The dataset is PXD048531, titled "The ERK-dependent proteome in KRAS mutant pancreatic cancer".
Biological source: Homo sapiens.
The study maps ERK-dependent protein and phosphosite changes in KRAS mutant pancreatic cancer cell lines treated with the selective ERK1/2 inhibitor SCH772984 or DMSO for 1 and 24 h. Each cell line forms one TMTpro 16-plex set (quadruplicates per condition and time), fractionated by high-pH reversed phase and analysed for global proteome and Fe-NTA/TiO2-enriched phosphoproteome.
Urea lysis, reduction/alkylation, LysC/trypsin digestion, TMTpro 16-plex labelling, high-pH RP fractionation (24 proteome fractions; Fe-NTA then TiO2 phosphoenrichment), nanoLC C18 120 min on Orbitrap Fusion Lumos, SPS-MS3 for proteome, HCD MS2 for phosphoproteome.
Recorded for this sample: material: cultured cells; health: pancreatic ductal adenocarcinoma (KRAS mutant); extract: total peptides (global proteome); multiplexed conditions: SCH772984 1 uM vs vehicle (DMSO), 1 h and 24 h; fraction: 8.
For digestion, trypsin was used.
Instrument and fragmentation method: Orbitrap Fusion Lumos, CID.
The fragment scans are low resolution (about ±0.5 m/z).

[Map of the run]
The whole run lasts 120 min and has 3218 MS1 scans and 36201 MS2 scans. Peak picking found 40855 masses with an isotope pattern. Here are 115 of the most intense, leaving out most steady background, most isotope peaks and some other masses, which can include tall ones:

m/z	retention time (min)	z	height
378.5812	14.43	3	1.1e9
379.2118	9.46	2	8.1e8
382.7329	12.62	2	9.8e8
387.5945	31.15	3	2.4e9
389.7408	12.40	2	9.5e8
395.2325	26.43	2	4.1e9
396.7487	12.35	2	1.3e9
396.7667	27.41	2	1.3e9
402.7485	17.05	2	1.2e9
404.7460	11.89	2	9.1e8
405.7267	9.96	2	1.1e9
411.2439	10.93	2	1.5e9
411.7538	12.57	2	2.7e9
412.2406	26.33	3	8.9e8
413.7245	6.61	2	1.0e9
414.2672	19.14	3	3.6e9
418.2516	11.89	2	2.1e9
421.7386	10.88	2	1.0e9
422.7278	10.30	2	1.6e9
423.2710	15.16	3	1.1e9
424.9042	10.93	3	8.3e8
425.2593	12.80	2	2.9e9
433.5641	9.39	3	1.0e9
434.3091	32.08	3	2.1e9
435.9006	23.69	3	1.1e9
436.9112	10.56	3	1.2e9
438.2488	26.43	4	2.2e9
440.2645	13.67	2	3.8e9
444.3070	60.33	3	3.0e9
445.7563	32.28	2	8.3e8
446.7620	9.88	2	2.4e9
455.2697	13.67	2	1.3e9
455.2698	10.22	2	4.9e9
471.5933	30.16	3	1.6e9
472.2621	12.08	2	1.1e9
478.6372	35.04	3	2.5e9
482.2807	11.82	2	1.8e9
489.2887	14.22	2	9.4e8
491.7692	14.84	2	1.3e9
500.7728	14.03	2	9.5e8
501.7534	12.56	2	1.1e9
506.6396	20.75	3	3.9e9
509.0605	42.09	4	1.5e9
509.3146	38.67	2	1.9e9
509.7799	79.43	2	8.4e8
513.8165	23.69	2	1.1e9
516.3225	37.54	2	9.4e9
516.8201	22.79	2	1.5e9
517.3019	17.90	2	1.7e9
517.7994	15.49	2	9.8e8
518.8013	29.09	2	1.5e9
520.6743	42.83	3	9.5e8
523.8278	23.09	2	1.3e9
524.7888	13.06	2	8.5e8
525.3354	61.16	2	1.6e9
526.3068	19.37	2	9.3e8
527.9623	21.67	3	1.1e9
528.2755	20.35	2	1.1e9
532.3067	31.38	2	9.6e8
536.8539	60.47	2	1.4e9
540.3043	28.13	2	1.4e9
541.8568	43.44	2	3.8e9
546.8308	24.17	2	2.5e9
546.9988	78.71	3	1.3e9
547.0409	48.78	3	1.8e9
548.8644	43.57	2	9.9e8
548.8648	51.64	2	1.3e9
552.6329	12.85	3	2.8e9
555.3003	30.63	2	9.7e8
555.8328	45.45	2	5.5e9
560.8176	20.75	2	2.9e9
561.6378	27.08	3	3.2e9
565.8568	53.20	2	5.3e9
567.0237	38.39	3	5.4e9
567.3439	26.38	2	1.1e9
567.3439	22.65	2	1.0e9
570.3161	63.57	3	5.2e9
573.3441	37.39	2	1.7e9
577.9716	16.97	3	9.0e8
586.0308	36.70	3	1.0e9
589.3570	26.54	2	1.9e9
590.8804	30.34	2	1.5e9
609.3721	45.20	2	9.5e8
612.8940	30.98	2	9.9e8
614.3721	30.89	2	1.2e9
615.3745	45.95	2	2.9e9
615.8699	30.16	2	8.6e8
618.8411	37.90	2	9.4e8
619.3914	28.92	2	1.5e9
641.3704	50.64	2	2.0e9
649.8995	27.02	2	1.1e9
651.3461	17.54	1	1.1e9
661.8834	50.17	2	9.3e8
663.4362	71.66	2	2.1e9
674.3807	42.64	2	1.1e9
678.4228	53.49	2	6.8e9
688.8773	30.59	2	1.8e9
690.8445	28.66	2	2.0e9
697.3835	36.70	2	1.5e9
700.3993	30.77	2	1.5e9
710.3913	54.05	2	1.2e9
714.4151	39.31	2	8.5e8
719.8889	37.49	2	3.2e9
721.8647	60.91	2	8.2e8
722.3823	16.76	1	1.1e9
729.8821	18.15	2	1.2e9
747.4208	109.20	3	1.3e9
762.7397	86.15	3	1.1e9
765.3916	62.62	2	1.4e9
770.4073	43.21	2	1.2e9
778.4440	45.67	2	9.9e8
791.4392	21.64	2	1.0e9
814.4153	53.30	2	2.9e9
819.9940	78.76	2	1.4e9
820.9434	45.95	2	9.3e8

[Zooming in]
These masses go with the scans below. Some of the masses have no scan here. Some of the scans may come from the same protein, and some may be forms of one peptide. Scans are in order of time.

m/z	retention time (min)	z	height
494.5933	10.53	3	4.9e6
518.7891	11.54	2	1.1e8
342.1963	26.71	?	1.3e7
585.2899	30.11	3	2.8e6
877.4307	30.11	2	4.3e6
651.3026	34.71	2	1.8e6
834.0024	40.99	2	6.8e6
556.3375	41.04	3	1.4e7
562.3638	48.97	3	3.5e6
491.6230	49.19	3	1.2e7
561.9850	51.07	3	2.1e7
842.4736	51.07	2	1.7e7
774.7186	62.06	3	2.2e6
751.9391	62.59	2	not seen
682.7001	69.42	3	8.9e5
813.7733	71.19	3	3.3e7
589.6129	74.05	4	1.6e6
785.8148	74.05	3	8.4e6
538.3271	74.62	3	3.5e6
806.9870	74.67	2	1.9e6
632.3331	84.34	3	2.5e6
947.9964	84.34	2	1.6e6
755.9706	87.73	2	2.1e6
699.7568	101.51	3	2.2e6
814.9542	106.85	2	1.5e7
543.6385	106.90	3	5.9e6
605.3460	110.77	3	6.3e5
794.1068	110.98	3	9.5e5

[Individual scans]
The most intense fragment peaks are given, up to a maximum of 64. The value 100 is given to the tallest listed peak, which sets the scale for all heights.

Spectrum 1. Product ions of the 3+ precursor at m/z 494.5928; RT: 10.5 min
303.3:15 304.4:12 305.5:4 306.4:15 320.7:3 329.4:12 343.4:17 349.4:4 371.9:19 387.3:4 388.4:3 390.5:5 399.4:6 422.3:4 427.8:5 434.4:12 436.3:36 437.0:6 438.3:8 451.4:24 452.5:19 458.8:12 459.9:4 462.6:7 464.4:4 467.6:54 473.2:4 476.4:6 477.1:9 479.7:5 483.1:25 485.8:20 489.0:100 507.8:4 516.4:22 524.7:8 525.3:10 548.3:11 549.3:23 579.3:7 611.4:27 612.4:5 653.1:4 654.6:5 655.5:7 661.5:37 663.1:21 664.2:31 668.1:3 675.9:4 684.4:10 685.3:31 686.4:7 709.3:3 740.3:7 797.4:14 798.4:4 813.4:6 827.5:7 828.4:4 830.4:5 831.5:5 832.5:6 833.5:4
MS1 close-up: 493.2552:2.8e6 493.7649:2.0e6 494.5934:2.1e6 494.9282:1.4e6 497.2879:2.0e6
Shortlist: {"[+304.2071]-ENHGEC[+57.0215]K[+304.2071]": "99%"}
Peak annotations:
| m/z | ion |
|---|---|
| 306.4 | y2++ or y5-H2O+++ |
| 343.4 | b3++ |
| 371.9 | b4++ |
| 399.4 | y4++ |
| 434.4 | b1+ or y1-NH3+ |
| 436.3 | b5++ |
| 451.4 | y1+ |
| 458.8 | y5-H2O++ |
| 467.6 | y5++ |
| 489.0 | prec-H2O+++ |
| 516.4 | b6++ |
| 548.3 | b2+ |
| 611.4 | y2+ |
| 612.4 | y2+ M+1 |
| 685.3 | b3+ |
| 686.4 | b3+ M+1 |
| 740.3 | y3+ |
| 797.4 | y4+ |
| 798.4 | y4+ M+1 |

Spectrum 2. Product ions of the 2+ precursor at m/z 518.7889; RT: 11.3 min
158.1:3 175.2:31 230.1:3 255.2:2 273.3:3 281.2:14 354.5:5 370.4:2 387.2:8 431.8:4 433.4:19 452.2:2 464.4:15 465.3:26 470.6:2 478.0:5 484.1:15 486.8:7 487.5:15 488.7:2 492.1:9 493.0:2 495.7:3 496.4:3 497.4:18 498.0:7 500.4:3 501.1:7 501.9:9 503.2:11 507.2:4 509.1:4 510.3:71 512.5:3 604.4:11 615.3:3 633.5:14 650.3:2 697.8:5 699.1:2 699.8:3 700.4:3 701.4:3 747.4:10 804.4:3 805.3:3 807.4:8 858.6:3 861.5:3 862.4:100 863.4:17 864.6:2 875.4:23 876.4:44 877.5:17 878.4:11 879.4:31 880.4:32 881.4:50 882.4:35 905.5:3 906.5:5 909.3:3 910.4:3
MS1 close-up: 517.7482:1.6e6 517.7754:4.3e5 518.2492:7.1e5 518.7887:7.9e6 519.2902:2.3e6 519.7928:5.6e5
Shortlist: none found

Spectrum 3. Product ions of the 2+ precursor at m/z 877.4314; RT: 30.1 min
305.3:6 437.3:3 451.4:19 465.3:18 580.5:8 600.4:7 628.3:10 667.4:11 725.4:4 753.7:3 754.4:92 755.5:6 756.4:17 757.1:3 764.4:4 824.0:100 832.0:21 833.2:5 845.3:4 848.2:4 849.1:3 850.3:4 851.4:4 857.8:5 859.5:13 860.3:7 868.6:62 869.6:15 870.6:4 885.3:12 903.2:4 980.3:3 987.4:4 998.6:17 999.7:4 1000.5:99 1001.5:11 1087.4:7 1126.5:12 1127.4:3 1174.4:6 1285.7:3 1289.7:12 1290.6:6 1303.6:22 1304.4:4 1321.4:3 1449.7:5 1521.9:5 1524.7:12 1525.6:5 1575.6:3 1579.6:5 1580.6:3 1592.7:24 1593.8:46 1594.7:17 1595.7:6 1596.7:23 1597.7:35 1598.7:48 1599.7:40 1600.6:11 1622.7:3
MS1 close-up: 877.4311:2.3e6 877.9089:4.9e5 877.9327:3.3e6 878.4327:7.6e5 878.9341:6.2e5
Shortlist: {"[+304.2071]-C[+57.0215]YQEDSSEK[+304.2071]": "99%"}
Peak annotations:
| m/z | ion |
|---|---|
| 437.3 | a1+ |
| 451.4 | y1+ |
| 465.3 | b1+ |
| 580.5 | y2+ |
| 600.4 | a2+ |
| 628.3 | b2+ |
| 667.4 | y3+ |
| 754.4 | y4+ |
| 755.5 | y4+ M+1 |
| 756.4 | b3+ |
| 868.6 | prec-H2O++ |
| 885.3 | b4+ |
| 998.6 | y6+ |
| 999.7 | y6+ M+1 |
| 1000.5 | b5+ |
| 1001.5 | b5+ M+1 |
| 1087.4 | b6+ |
| 1126.5 | y7+ |
| 1127.4 | y7+ M+1 |
| 1174.4 | b7+ |
| 1285.7 | b8-H2O+ |
| 1289.7 | y8+ |
| 1290.6 | y8+ M+1 |
| 1303.6 | b8+ |
| 1304.4 | b8+ M+1 |

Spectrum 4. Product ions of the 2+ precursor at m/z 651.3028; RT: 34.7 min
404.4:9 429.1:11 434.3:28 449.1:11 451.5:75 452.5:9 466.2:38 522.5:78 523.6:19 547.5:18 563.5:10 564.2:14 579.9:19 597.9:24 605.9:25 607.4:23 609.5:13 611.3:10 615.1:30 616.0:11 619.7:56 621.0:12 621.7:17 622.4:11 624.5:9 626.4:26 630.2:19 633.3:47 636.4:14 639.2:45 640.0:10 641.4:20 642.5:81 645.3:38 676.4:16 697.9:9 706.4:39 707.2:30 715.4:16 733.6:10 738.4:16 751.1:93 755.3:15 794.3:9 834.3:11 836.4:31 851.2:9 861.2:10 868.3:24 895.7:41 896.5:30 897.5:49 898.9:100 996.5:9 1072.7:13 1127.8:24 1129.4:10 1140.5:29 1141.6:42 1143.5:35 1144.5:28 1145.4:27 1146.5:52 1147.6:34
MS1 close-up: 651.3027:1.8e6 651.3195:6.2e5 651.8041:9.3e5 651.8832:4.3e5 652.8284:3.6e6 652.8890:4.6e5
Shortlist: {"[+304.2071]-ELC[+57.0215]EC[+57.0215]MR": "90%"}
Peak annotations:
| m/z | ion |
|---|---|
| 434.3 | b1+ |
| 449.1 | y3-NH3+ |
| 466.2 | y3+ |
| 547.5 | b2+ |
| 642.5 | prec-H2O++ |
| 755.3 | y5+ |
| 836.4 | b4+ |
| 868.3 | y6+ |
| 996.5 | b5+ |

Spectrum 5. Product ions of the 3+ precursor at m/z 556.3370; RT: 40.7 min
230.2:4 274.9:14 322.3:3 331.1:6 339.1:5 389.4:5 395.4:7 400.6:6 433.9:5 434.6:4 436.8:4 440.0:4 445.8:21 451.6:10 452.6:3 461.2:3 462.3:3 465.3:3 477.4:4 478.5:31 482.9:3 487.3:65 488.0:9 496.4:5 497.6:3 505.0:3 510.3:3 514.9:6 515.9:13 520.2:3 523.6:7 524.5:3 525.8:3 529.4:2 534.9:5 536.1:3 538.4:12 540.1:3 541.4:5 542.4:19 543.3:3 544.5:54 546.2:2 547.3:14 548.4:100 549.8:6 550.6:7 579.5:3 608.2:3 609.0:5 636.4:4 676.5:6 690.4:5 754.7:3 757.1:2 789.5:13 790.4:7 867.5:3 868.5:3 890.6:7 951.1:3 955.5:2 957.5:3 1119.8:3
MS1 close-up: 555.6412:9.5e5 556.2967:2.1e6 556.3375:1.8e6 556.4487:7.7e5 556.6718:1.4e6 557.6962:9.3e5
Shortlist: {"[+304.2071]-GVTQVTTQPK[+304.2071]": "99%"}
Peak annotations:
| m/z | ion |
|---|---|
| 274.9 | y2++ |
| 395.4 | b5++ |
| 445.8 | b6++ |
| 487.3 | b7-H2O++ |
| 496.4 | b7++ |
| 544.5 | y7-H2O++ or b3-H2O+ |
| 548.4 | y2+ |
| 676.5 | y3+ |
| 690.4 | b4+ |
| 789.5 | b5+ |
| 790.4 | b5+ M+1 |
| 890.6 | b6+ |

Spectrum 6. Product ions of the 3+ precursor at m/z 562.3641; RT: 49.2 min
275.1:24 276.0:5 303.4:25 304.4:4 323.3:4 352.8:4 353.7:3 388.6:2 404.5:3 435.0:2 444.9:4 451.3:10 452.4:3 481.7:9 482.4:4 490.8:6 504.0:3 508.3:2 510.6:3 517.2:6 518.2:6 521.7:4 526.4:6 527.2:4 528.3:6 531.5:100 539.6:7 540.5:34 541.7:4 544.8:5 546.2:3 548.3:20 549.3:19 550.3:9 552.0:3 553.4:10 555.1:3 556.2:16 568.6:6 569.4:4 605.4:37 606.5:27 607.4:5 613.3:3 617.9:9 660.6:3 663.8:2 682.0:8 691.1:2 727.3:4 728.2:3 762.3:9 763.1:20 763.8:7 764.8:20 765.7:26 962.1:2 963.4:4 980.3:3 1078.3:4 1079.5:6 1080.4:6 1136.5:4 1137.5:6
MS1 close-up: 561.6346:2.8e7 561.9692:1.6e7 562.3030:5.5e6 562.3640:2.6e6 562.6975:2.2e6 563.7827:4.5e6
Shortlist: {"[+304.2071]-FPGIFIRVK[+304.2071]": "65%"}
Peak annotations:
| m/z | ion |
|---|---|
| 451.3 | y1+ |
| 481.7 | b6-H2O++ or b6-NH3++ |
| 531.5 | y6-H2O++ |
| 540.5 | y6++ |
| 550.3 | y2+ |
| 556.2 | prec-H2O+++ |

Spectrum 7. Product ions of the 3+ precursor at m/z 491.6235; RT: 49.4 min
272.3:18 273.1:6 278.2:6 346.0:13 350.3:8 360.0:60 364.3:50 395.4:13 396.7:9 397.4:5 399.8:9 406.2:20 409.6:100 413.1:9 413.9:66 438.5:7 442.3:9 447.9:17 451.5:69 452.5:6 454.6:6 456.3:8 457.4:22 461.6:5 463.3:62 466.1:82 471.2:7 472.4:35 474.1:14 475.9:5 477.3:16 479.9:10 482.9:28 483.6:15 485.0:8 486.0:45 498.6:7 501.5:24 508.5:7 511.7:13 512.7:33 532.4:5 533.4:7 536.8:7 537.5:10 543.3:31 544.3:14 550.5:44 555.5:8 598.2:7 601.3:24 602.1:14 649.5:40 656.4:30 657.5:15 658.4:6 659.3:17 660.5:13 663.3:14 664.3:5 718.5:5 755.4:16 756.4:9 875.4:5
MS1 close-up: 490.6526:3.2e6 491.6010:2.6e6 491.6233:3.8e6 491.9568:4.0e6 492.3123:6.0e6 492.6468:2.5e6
Shortlist: {"[+304.2071]-HLYVLAAEPR": "99%"}
Peak annotations:
| m/z | ion |
|---|---|
| 272.3 | y2+ or y5++ |
| 278.2 | b2++ |
| 360.0 | b3++ |
| 409.6 | b4++ |
| 442.3 | b1+ |
| 466.1 | b5++ |
| 472.4 | y4+ |
| 486.0 | prec-H2O+++ |
| 501.5 | b6++ |
| 536.8 | b7++ |
| 543.3 | y5+ |
| 544.3 | y5+ M+1 |
| 555.5 | b2+ |
| 601.3 | b8++ |
| 656.4 | y6+ |
| 657.5 | y6+ M+1 |
| 718.5 | b3+ |
| 755.4 | y7+ |
| 756.4 | y7+ M+1 |

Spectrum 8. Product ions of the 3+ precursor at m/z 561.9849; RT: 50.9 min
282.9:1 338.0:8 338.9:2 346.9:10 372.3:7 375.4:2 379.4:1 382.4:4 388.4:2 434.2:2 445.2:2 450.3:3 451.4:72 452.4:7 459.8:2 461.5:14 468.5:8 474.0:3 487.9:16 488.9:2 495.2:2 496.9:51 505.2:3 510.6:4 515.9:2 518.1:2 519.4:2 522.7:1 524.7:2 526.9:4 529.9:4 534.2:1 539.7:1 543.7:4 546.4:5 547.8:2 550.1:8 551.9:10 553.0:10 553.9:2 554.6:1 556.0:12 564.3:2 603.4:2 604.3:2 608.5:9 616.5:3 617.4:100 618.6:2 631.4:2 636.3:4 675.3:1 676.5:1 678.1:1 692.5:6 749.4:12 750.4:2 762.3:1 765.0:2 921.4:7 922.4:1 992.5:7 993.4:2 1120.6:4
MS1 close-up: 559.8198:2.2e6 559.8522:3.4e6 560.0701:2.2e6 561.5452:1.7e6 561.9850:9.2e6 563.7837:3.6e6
Shortlist: {"[+304.2071]-QEEETAQLK[+304.2071]": "95%"}
Peak annotations:
| m/z | ion |
|---|---|
| 346.9 | y3++ |
| 382.4 | y4++ |
| 434.2 | y1-NH3+ |
| 451.4 | y1+ |
| 461.5 | b5++ |
| 487.9 | b6-H2O++ |
| 496.9 | b6++ |
| 546.4 | y2-H2O+ |
| 551.9 | b7-H2O++ |
| 556.0 | prec-H2O+++ |
| 608.5 | b8-H2O++ |
| 617.4 | b8++ |
| 692.5 | y3+ |
| 921.4 | b5+ |
| 922.4 | b5+ M+1 |
| 992.5 | b6+ |
| 993.4 | b6+ M+1 |
| 1120.6 | b7+ |

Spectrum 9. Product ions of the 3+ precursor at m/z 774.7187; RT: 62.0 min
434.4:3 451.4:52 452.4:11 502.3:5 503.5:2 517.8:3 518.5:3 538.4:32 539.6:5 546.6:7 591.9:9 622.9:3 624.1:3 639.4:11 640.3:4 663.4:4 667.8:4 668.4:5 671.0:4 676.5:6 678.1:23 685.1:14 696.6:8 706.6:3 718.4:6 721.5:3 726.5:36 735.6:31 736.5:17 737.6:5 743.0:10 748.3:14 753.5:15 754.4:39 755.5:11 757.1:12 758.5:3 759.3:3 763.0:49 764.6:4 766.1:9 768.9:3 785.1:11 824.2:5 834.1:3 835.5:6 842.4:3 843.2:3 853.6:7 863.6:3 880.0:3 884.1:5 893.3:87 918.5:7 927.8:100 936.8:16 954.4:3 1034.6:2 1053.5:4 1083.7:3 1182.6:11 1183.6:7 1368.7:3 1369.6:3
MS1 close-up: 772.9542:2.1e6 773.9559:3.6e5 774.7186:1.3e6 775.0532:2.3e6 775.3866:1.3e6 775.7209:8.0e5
Shortlist: {"[+304.2071]-ETQTEC[+57.0215]EWTVDTSK[+304.2071]": "99%"}
Peak annotations:
| m/z | ion |
|---|---|
| 451.4 | y1+ |
| 452.4 | y1+ M+1 |
| 538.4 | y2+ |
| 539.6 | y2+ M+1 |
| 591.9 | b7++ |
| 639.4 | y3+ |
| 640.3 | y3+ M+1 |
| 663.4 | b3+ |
| 685.1 | b8++ |
| 726.5 | b9-H2O++ |
| 735.6 | b9++ |
| 754.4 | y4+ |
| 755.5 | y4+ M+1 |
| 764.6 | b4+ |
| 785.1 | b10++ |
| 835.5 | y5-H2O+ |
| 842.4 | b11++ |
| 853.6 | y5+ |
| 893.3 | b12++ or b5+ |
| 927.8 | b13-H2O++ |
| 954.4 | y6+ |
| 1053.5 | b6+ |
| 1182.6 | b7+ |
| 1183.6 | b7+ M+1 |
| 1368.7 | b8+ |
| 1369.6 | b8+ M+1 |

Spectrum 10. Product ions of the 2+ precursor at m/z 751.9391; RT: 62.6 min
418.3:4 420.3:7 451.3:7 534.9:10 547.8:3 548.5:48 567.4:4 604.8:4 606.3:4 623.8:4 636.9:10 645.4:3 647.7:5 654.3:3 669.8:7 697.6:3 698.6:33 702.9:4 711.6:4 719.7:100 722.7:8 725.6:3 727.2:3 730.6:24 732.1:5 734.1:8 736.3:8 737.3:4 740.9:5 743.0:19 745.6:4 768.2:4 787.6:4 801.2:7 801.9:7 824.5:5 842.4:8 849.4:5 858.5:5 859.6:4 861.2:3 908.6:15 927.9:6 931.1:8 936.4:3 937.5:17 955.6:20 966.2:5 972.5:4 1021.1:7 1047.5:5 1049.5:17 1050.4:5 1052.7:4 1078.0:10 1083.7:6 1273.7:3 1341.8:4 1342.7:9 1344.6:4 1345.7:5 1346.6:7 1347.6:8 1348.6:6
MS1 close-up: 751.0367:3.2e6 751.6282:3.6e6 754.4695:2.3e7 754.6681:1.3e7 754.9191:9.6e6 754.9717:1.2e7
Shortlist: {"[+304.2071]-DFSTSIPK[+304.2071]": "99%"}
Peak annotations:
| m/z | ion |
|---|---|
| 420.3 | b1+ |
| 451.3 | y1+ |
| 548.5 | y2+ |
| 567.4 | b2+ |
| 730.6 | y4-H2O+ |
| 743.0 | prec-H2O++ |
| 824.5 | b5-H2O+ |
| 842.4 | b5+ |
| 937.5 | b6-H2O+ |
| 955.6 | b6+ |
| 1052.7 | b7+ |
| 1083.7 | y7+ |

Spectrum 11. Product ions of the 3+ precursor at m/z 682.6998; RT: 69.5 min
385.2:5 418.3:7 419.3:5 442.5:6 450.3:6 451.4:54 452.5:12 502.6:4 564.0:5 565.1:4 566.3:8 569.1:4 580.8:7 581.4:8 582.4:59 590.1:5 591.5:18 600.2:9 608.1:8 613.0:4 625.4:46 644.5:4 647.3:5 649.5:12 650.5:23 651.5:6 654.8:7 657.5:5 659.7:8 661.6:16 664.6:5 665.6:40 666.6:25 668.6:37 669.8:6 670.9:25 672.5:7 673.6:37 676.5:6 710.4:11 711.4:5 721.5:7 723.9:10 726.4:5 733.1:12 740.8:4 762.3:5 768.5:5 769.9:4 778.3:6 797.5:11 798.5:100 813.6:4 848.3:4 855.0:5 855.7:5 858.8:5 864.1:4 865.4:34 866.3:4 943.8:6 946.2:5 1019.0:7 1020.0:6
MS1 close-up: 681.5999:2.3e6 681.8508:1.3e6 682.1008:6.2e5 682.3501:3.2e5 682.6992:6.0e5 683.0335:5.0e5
Shortlist: {"[+304.2071]-SLC[+57.0215]LSPSEASQMK[+304.2071]": "99%"}
Peak annotations:
| m/z | ion |
|---|---|
| 451.4 | y1+ |
| 452.5 | y1+ M+1 |
| 582.4 | y2+ |
| 591.5 | y8++ |
| 625.4 | b9++ |
| 647.3 | b3-H2O+ |
| 668.6 | b10++ |
| 710.4 | y3+ |
| 711.4 | y3+ M+1 |
| 723.9 | b11-H2O++ |
| 733.1 | b11++ |
| 797.5 | y4+ |
| 798.5 | b12++ |
| 865.4 | b5+ |
| 866.3 | b5+ M+1 |

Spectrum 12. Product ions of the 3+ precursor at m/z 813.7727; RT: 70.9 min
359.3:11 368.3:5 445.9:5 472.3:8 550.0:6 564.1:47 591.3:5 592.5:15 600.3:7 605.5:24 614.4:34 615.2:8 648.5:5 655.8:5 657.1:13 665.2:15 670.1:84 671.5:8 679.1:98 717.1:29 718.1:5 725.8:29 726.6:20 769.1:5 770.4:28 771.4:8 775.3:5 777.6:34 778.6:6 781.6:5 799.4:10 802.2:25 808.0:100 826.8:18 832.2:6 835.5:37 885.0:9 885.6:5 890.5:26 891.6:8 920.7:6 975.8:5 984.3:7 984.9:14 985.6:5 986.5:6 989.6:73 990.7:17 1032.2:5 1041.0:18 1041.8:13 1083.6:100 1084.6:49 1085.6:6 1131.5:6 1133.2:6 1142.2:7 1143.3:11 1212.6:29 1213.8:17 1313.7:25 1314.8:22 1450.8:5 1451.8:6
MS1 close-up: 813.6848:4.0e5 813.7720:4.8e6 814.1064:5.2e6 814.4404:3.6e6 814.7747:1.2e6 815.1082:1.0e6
Shortlist: {"[+304.2071]-ETIELVHTEPTDVAQLPSR": "99%"}
Peak annotations:
| m/z | ion |
|---|---|
| 359.3 | y3+ |
| 472.3 | y4+ |
| 564.1 | b7++ |
| 600.3 | y5+ |
| 605.5 | b8-H2O++ |
| 614.4 | b8++ |
| 671.5 | y6+ |
| 679.1 | b9++ |
| 717.1 | y13-H2O++ |
| 725.8 | y13++ |
| 769.1 | b11-H2O++ |
| 770.4 | y7+ |
| 771.4 | y7+ M+1 |
| 775.3 | y14++ |
| 777.6 | b4+ |
| 778.6 | b4+ M+1 |
| 808.0 | prec-H2O+++ |
| 832.2 | y15++ |
| 835.5 | b12++ |
| 885.0 | b13++ |
| 885.6 | y8+ |
| 890.5 | b5+ |
| 891.6 | b5+ M+1 |
| 920.7 | b14++ |
| 984.9 | b15++ |
| 986.5 | y9+ |
| 989.6 | b6+ |
| 990.7 | b6+ M+1 |
| 1032.2 | b16-H2O++ |
| 1041.0 | b16++ |
| 1083.6 | y10+ |
| 1084.6 | y10+ M+1 |
| 1133.2 | b18++ |
| 1212.6 | y11+ |
| 1213.8 | y11+ M+1 |
| 1313.7 | y12+ |
| 1314.8 | y12+ M+1 |
| 1450.8 | y13+ |
| 1451.8 | y13+ M+1 |

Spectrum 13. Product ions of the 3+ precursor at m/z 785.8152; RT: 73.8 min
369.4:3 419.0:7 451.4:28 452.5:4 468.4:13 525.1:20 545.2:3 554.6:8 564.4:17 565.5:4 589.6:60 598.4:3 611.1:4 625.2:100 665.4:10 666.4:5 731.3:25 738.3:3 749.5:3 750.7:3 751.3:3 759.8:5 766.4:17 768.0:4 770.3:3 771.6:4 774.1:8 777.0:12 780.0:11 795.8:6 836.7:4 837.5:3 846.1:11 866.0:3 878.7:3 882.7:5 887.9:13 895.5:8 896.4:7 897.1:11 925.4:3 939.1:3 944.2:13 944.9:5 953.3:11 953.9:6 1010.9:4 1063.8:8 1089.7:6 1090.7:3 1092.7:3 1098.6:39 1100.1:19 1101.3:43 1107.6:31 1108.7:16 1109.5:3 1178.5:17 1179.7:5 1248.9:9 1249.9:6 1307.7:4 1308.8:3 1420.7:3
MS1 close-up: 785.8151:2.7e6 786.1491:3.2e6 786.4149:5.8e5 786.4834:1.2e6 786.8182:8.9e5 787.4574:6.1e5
Shortlist: {"[+304.2071]-K[+304.2071]VVLEAPDETTLK[+304.2071]": "99%"}
Peak annotations:
| m/z | ion |
|---|---|
| 369.4 | b1++ |
| 451.4 | y1+ |
| 452.5 | y1+ M+1 |
| 468.4 | b3++ |
| 525.1 | b4++ |
| 564.4 | y2+ |
| 565.5 | y2+ M+1 |
| 589.6 | b5++ or y8++ |
| 625.2 | b6++ |
| 665.4 | y3+ |
| 666.4 | y3+ M+1 |
| 731.3 | b8++ |
| 749.5 | y4-NH3+ |
| 766.4 | y4+ |
| 780.0 | prec-H2O+++ |
| 846.1 | b10++ |
| 887.9 | b11-H2O++ or b11-NH3++ |
| 895.5 | y5+ |
| 944.2 | b12-H2O++ |
| 953.3 | b12++ |
| 1107.6 | y7+ |
| 1108.7 | y7+ M+1 |
| 1178.5 | y8+ |
| 1179.7 | y8+ M+1 |
| 1248.9 | b6+ |
| 1249.9 | b6+ M+1 |
| 1307.7 | y9+ |
| 1308.8 | y9+ M+1 |
| 1420.7 | y10+ |

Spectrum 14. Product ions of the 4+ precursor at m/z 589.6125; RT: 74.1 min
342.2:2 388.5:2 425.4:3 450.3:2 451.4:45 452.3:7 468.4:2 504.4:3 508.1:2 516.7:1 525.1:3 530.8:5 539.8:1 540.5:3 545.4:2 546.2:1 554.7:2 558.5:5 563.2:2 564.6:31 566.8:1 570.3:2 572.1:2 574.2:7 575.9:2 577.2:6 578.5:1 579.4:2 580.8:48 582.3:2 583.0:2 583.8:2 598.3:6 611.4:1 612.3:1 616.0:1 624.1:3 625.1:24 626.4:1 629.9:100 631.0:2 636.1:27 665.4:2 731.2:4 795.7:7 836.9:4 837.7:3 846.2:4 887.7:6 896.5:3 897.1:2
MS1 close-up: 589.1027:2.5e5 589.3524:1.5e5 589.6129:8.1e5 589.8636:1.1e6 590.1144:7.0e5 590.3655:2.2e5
Same neutral mass as scan 13, at another charge and at about the same time. Shared peaks include scan 13's b6++, b8++, b10++, y1+ and y2+.
Shortlist: {"[+304.2071]-K[+304.2071]VVLEAPDETTLK[+304.2071]": "99%"}
Peak annotations:
| m/z | ion |
|---|---|
| 451.4 | y1+ |
| 452.3 | y1+ M+1 |
| 554.7 | y7++ |
| 564.6 | y2+ |
| 625.1 | b6++ |
| 731.2 | b8++ |
| 795.7 | b9++ |
| 846.2 | b10++ |

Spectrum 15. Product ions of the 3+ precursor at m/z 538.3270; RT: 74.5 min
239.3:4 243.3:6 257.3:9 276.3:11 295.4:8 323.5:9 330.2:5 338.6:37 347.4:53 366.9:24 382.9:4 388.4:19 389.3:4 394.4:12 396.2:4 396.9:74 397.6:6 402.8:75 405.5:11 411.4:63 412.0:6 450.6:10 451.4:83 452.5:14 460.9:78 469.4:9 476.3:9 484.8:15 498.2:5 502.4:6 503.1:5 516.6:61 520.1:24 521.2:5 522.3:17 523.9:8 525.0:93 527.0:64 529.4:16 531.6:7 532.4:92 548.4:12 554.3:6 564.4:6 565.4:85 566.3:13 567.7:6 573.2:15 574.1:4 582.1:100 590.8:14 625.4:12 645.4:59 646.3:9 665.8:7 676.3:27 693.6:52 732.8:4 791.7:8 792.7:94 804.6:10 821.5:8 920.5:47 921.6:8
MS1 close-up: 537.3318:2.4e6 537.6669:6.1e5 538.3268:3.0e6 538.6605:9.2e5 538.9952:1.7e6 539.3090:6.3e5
Shortlist: {"[+304.2071]-INLFQQNK[+304.2071]": "99%"}
Peak annotations:
| m/z | ion |
|---|---|
| 323.5 | b3++ |
| 347.4 | y3++ |
| 396.9 | b4++ |
| 411.4 | y4++ |
| 451.4 | y1+ |
| 452.5 | y1+ M+1 |
| 460.9 | b5++ |
| 484.8 | y5++ |
| 525.0 | b6++ |
| 548.4 | y2-NH3+ |
| 565.4 | y2+ |
| 566.3 | y2+ M+1 |
| 573.2 | b7-H2O++ |
| 582.1 | b7++ |
| 645.4 | b3+ |
| 646.3 | b3+ M+1 |
| 693.6 | y3+ |
| 792.7 | b4+ |
| 821.5 | y4+ |
| 920.5 | b5+ |
| 921.6 | b5+ M+1 |

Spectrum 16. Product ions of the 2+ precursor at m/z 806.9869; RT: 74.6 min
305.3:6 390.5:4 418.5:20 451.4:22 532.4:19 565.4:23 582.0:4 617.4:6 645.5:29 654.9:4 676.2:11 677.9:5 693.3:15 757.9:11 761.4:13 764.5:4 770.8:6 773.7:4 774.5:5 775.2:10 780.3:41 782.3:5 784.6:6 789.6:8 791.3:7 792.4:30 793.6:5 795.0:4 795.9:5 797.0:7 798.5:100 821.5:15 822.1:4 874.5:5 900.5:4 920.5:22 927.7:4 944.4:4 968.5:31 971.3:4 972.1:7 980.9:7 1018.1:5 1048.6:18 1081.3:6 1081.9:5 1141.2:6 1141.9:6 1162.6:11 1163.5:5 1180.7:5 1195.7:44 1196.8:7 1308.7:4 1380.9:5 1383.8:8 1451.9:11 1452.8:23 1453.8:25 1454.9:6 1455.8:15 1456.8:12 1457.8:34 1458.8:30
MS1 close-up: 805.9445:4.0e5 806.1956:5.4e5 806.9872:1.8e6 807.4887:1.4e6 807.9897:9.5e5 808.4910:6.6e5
Same neutral mass as scan 15, at another charge and at about the same time. Recurring here: that scan's b3+, b4+, b5+, y1+, y2+, y3+ and y4+.
Shortlist: {"[+304.2071]-INLFQQNK[+304.2071]": "99%"}
Peak annotations:
| m/z | ion |
|---|---|
| 418.5 | b1+ |
| 451.4 | y1+ |
| 532.4 | b2+ |
| 565.4 | y2+ |
| 617.4 | a3+ |
| 645.5 | b3+ |
| 693.3 | y3+ |
| 764.5 | a4+ |
| 774.5 | b4-H2O+ |
| 792.4 | b4+ |
| 821.5 | y4+ |
| 920.5 | b5+ |
| 968.5 | y5+ |
| 1048.6 | b6+ |
| 1162.6 | b7+ |
| 1163.5 | b7+ M+1 |
| 1195.7 | y7+ |
| 1196.8 | y7+ M+1 |

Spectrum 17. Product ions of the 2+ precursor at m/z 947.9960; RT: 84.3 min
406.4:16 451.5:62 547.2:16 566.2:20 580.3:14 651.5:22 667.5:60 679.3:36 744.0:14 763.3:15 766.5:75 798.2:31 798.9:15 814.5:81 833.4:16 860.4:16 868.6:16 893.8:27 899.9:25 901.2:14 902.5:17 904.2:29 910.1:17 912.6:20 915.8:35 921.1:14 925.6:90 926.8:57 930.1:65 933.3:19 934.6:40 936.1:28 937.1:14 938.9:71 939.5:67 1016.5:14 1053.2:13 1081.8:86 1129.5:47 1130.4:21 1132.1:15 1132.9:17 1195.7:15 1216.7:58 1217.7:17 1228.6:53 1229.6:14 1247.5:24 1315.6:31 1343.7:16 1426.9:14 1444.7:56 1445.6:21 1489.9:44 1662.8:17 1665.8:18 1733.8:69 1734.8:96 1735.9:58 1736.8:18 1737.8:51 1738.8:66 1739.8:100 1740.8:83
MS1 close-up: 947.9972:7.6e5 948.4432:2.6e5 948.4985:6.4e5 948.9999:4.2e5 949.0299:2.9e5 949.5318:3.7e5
Shortlist: {"[+304.2071]-TC[+57.0215]LSWEFSEK[+304.2071]": "99%"}
Peak annotations:
| m/z | ion |
|---|---|
| 406.4 | b1+ |
| 451.5 | y1+ |
| 566.2 | b2+ |
| 580.3 | y2+ |
| 651.5 | a3+ |
| 667.5 | y3+ |
| 679.3 | b3+ |
| 766.5 | b4+ |
| 814.5 | y4+ |
| 934.6 | b5-H2O+ |
| 938.9 | prec-H2O++ |
| 1081.8 | b6+ |
| 1129.5 | y6+ |
| 1130.4 | y6+ M+1 |
| 1216.7 | y7+ |
| 1217.7 | y7+ M+1 |
| 1228.6 | b7+ |
| 1229.6 | b7+ M+1 |
| 1315.6 | b8+ |
| 1444.7 | b9+ |
| 1445.6 | b9+ M+1 |
| 1489.9 | y9+ |

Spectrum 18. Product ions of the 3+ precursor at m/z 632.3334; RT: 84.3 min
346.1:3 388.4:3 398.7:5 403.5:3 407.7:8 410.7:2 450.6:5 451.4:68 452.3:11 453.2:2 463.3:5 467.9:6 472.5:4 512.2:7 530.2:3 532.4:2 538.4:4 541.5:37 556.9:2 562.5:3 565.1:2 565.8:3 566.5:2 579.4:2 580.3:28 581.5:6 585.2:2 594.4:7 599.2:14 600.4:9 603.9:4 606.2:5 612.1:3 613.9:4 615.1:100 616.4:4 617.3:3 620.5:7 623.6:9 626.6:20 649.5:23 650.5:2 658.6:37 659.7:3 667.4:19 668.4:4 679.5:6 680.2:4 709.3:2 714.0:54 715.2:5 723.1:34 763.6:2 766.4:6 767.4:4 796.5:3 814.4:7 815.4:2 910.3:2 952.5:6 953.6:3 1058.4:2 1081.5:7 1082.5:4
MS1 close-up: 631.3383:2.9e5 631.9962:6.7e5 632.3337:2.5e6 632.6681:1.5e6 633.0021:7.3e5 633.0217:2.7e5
Same neutral mass as scan 17, in a different charge state and at about the same time. The peaks in common include scan 17's b4+, b6+, y1+, y2+, y3+ and y4+.
Shortlist: {"[+304.2071]-TC[+57.0215]LSWEFSEK[+304.2071]": "99%"}
Peak annotations:
| m/z | ion |
|---|---|
| 451.4 | y1+ |
| 452.3 | y1+ M+1 |
| 541.5 | b6++ |
| 580.3 | y2+ |
| 581.5 | y2+ M+1 |
| 615.1 | b7++ |
| 626.6 | prec-H2O+++ |
| 649.5 | b8-H2O++ |
| 658.6 | b8++ |
| 667.4 | y3+ |
| 668.4 | y3+ M+1 |
| 714.0 | b9-H2O++ |
| 723.1 | b9++ |
| 766.4 | b4+ |
| 767.4 | b4+ M+1 |
| 814.4 | y4+ |
| 815.4 | y4+ M+1 |
| 952.5 | b5+ |
| 953.6 | b5+ M+1 |
| 1081.5 | b6+ |
| 1082.5 | b6+ M+1 |

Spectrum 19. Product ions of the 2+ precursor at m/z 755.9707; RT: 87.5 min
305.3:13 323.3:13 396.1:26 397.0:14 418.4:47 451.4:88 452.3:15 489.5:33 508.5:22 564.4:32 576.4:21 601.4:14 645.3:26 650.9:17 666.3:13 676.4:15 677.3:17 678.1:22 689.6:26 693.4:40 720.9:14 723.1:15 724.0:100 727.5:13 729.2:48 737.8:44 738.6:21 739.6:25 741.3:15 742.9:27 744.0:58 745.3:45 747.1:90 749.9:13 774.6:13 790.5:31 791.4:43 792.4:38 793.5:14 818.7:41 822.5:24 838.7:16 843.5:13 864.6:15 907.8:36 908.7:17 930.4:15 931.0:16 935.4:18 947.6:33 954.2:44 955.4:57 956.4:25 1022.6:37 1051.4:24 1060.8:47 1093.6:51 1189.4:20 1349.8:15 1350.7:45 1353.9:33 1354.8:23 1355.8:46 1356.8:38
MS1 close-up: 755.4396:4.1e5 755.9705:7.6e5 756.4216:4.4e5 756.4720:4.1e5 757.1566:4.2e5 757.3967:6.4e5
Shortlist: {"[+304.2071]-LASLEELK[+304.2071]": "99%"}
Peak annotations:
| m/z | ion |
|---|---|
| 418.4 | b1+ |
| 451.4 | y1+ |
| 452.3 | y1+ M+1 |
| 489.5 | b2+ |
| 564.4 | y2+ |
| 576.4 | b3+ |
| 676.4 | y3-NH3+ |
| 689.6 | b4+ |
| 693.4 | y3+ |
| 747.1 | prec-H2O++ |
| 818.7 | b5+ |
| 822.5 | y4+ |
| 935.4 | y5+ |
| 947.6 | b6+ |
| 1022.6 | y6+ |
| 1060.8 | b7+ |
| 1093.6 | y7+ |

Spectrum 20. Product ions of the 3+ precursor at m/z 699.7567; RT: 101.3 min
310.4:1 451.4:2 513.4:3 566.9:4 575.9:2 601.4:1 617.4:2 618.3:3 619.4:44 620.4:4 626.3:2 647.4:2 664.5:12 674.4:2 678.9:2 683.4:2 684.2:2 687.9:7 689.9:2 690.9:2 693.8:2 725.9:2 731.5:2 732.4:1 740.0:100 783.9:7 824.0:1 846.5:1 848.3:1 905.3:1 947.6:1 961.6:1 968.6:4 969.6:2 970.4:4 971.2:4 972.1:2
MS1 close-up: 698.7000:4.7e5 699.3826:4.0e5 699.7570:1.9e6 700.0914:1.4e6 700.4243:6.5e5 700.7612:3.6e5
Shortlist: {"[+304.2071]-TQLIFGSVTNIPAK[+304.2071]": "99%"}
Peak annotations:
| m/z | ion |
|---|---|
| 451.4 | y1+ |
| 566.9 | b8-H2O++ |
| 575.9 | b8++ |
| 617.4 | b9-H2O++ |
| 619.4 | y3+ |
| 620.4 | y3+ M+1 |
| 626.3 | b9++ |
| 674.4 | b10-H2O++ |
| 740.0 | b11++ |

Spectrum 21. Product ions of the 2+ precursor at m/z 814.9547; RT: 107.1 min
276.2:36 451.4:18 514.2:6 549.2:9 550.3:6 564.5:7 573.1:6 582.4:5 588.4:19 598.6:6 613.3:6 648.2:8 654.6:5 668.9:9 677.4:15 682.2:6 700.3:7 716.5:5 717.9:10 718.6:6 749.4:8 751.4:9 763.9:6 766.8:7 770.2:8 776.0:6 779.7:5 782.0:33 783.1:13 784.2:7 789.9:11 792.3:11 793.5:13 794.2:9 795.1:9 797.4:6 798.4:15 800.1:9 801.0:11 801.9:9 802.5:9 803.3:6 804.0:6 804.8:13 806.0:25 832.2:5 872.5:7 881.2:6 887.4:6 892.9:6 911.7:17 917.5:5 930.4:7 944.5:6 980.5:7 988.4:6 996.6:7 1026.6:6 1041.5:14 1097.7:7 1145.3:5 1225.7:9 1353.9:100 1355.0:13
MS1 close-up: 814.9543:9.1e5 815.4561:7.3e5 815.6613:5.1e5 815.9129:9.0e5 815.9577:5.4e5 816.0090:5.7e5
Shortlist: {"[+304.2071]-AVLPLLDAQQPC[+57.0215]": "99%"}
Peak annotations:
| m/z | ion |
|---|---|
| 276.2 | y2+ |
| 514.2 | y4-H2O+ |
| 588.4 | b3+ |
| 700.3 | y6-H2O+ |
| 798.4 | b5+ |
| 806.0 | prec-H2O++ |
| 911.7 | b6+ |
| 944.5 | y8+ |
| 1026.6 | b7+ |
| 1041.5 | y9+ |
| 1097.7 | b8+ |
| 1225.7 | b9+ |
| 1353.9 | b10+ |
| 1355.0 | b10+ M+1 |

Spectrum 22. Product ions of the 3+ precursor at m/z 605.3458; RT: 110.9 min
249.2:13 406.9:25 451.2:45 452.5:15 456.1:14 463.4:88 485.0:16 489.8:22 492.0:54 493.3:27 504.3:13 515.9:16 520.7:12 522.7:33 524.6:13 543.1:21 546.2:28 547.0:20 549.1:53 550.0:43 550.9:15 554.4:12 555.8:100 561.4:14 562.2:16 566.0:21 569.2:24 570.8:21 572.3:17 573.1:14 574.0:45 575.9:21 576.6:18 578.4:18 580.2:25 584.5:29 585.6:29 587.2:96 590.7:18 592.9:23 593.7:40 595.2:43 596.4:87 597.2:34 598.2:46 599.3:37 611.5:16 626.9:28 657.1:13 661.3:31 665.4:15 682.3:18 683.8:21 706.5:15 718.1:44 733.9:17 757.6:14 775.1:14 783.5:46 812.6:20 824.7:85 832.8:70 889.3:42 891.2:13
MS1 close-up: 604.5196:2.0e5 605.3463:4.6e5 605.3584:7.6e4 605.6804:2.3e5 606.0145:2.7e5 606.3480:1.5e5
Shortlist: {"[+304.2071]-LAPLLLGNPQPM[+15.9949]VM": "60%", "[+304.2071]-LAPLLLGNPQPMVM[+15.9949]": "25%"}
Peak annotations (top candidate):
| m/z | ion |
|---|---|
| 249.2 | y2+ |
| 492.0 | b7++ |
| 493.3 | y4+ |
| 549.1 | b8++ |
| 597.2 | b9++ |
| 661.3 | b10++ |
| 718.1 | y6+ |
| 783.5 | b12++ |
| 812.6 | b5+ |
| 832.8 | b13++ |
| 889.3 | y8+ |

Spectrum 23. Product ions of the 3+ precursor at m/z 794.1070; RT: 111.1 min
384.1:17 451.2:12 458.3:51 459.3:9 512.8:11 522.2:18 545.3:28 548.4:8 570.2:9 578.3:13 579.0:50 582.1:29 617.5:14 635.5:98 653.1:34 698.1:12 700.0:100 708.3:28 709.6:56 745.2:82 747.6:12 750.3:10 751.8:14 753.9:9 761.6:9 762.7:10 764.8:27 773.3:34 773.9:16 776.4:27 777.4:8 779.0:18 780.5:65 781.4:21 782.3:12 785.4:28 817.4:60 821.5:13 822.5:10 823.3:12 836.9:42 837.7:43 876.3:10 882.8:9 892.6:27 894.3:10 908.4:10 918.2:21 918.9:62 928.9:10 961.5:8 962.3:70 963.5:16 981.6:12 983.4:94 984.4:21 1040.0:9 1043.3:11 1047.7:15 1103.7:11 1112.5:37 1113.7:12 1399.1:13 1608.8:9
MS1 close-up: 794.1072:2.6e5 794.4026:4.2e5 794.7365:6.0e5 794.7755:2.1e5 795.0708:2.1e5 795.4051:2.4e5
Shortlist: {"[+304.2071]-MLVEPAC[+57.0215]GAALAAIYSGLLR": "90%"}
Peak annotations:
| m/z | ion |
|---|---|
| 458.3 | y4+ |
| 459.3 | y4+ M+1 |
| 545.3 | y5+ |
| 653.1 | b10++ |
| 708.3 | y6+ |
| 709.6 | b11++ |
| 745.2 | b12++ |
| 753.9 | y15++ |
| 780.5 | b13++ |
| 821.5 | y7+ |
| 836.9 | b14++ |
| 892.6 | y8+ |
| 918.9 | b15++ |
| 962.3 | b16++ |
| 981.6 | b17-H2O++ |
| 1103.7 | b19++ |

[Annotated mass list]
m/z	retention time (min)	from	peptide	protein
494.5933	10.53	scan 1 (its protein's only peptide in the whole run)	[+304.2071]-ENHGEC[+57.0215]K[+304.2071]	PPM1E (rests on one peptide)
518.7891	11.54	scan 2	no label	-
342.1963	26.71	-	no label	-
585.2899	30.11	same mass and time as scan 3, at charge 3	[+304.2071]-C[+57.0215]YQEDSSEK[+304.2071]	KDM2A
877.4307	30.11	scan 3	[+304.2071]-C[+57.0215]YQEDSSEK[+304.2071]	KDM2A
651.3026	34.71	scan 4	[+304.2071]-ELC[+57.0215]EC[+57.0215]MR	KDM2A
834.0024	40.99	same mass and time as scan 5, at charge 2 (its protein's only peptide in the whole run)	[+304.2071]-GVTQVTTQPK[+304.2071]	RNGTT (rests on one peptide)
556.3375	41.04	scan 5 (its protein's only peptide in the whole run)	[+304.2071]-GVTQVTTQPK[+304.2071]	RNGTT (rests on one peptide)
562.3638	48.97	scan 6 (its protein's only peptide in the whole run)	[+304.2071]-FPGIFIRVK[+304.2071] (uncertain)	ZSCAN29, if the peptide is right (rests on one peptide)
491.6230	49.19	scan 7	[+304.2071]-HLYVLAAEPR	ANAPC1
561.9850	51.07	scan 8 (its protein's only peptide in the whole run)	[+304.2071]-QEEETAQLK[+304.2071]	RABGAP1L (rests on one peptide)
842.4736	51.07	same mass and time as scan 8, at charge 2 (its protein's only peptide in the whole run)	[+304.2071]-QEEETAQLK[+304.2071]	RABGAP1L (rests on one peptide)
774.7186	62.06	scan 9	[+304.2071]-ETQTEC[+57.0215]EWTVDTSK[+304.2071]	DSP
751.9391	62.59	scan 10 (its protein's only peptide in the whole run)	[+304.2071]-DFSTSIPK[+304.2071]	IRAK2 (rests on one peptide)
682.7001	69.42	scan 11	[+304.2071]-SLC[+57.0215]LSPSEASQMK[+304.2071]	ANAPC1
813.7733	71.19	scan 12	[+304.2071]-ETIELVHTEPTDVAQLPSR	TWF2
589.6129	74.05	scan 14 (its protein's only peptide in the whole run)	[+304.2071]-K[+304.2071]VVLEAPDETTLK[+304.2071]	PTRHD1 (rests on one peptide)
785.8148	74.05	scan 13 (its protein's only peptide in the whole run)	[+304.2071]-K[+304.2071]VVLEAPDETTLK[+304.2071]	PTRHD1 (rests on one peptide)
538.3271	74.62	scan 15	[+304.2071]-INLFQQNK[+304.2071]	ERCC6L
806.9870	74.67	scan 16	[+304.2071]-INLFQQNK[+304.2071]	ERCC6L
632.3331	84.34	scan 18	[+304.2071]-TC[+57.0215]LSWEFSEK[+304.2071]	ERCC6L
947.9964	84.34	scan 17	[+304.2071]-TC[+57.0215]LSWEFSEK[+304.2071]	ERCC6L
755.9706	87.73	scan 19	[+304.2071]-LASLEELK[+304.2071]	DSP
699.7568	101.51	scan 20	[+304.2071]-TQLIFGSVTNIPAK[+304.2071]	ANAPC1
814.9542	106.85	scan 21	[+304.2071]-AVLPLLDAQQPC[+57.0215]	TWF2
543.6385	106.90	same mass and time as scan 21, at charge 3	[+304.2071]-AVLPLLDAQQPC[+57.0215]	TWF2
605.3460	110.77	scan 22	[+304.2071]-LAPLLLGNPQPM[+15.9949]VM (site uncertain)	ANAPC1
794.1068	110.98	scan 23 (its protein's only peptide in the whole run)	[+304.2071]-MLVEPAC[+57.0215]GAALAAIYSGLLR	SDSL (rests on one peptide)

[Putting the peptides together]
- Scans 3 and 4: 2 peptides of Lysine-specific demethylase 2A (KDM2A, Q9Y2K7). These scans cover residues 675-683 and 909-915 of its 1162 residues.
- Scans 7, 11, 20 and 22: 4 peptides of Anaphase-promoting complex subunit 1 (ANAPC1, Q9H1A4). These scans cover residues 464-477, 727-739, 1608-1617 and 1931-1944 of its 1944 residues.
- Scans 9 and 19: 2 peptides of Desmoplakin (DSP, P15924). These scans cover residues 1076-1083 and 1952-1965 of its 2871 residues.
- Scans 12 and 21: 2 peptides of Twinfilin-2 (TWF2, Q6IBS0). These scans cover residues 56-67 and 210-228 of its 349 residues.
- Scans 15, 16, 17 and 18: 2 peptides of DNA excision repair protein ERCC-6-like (ERCC6L, Q2NKX8). These scans cover residues 520-527 and 997-1006 of its 1250 residues.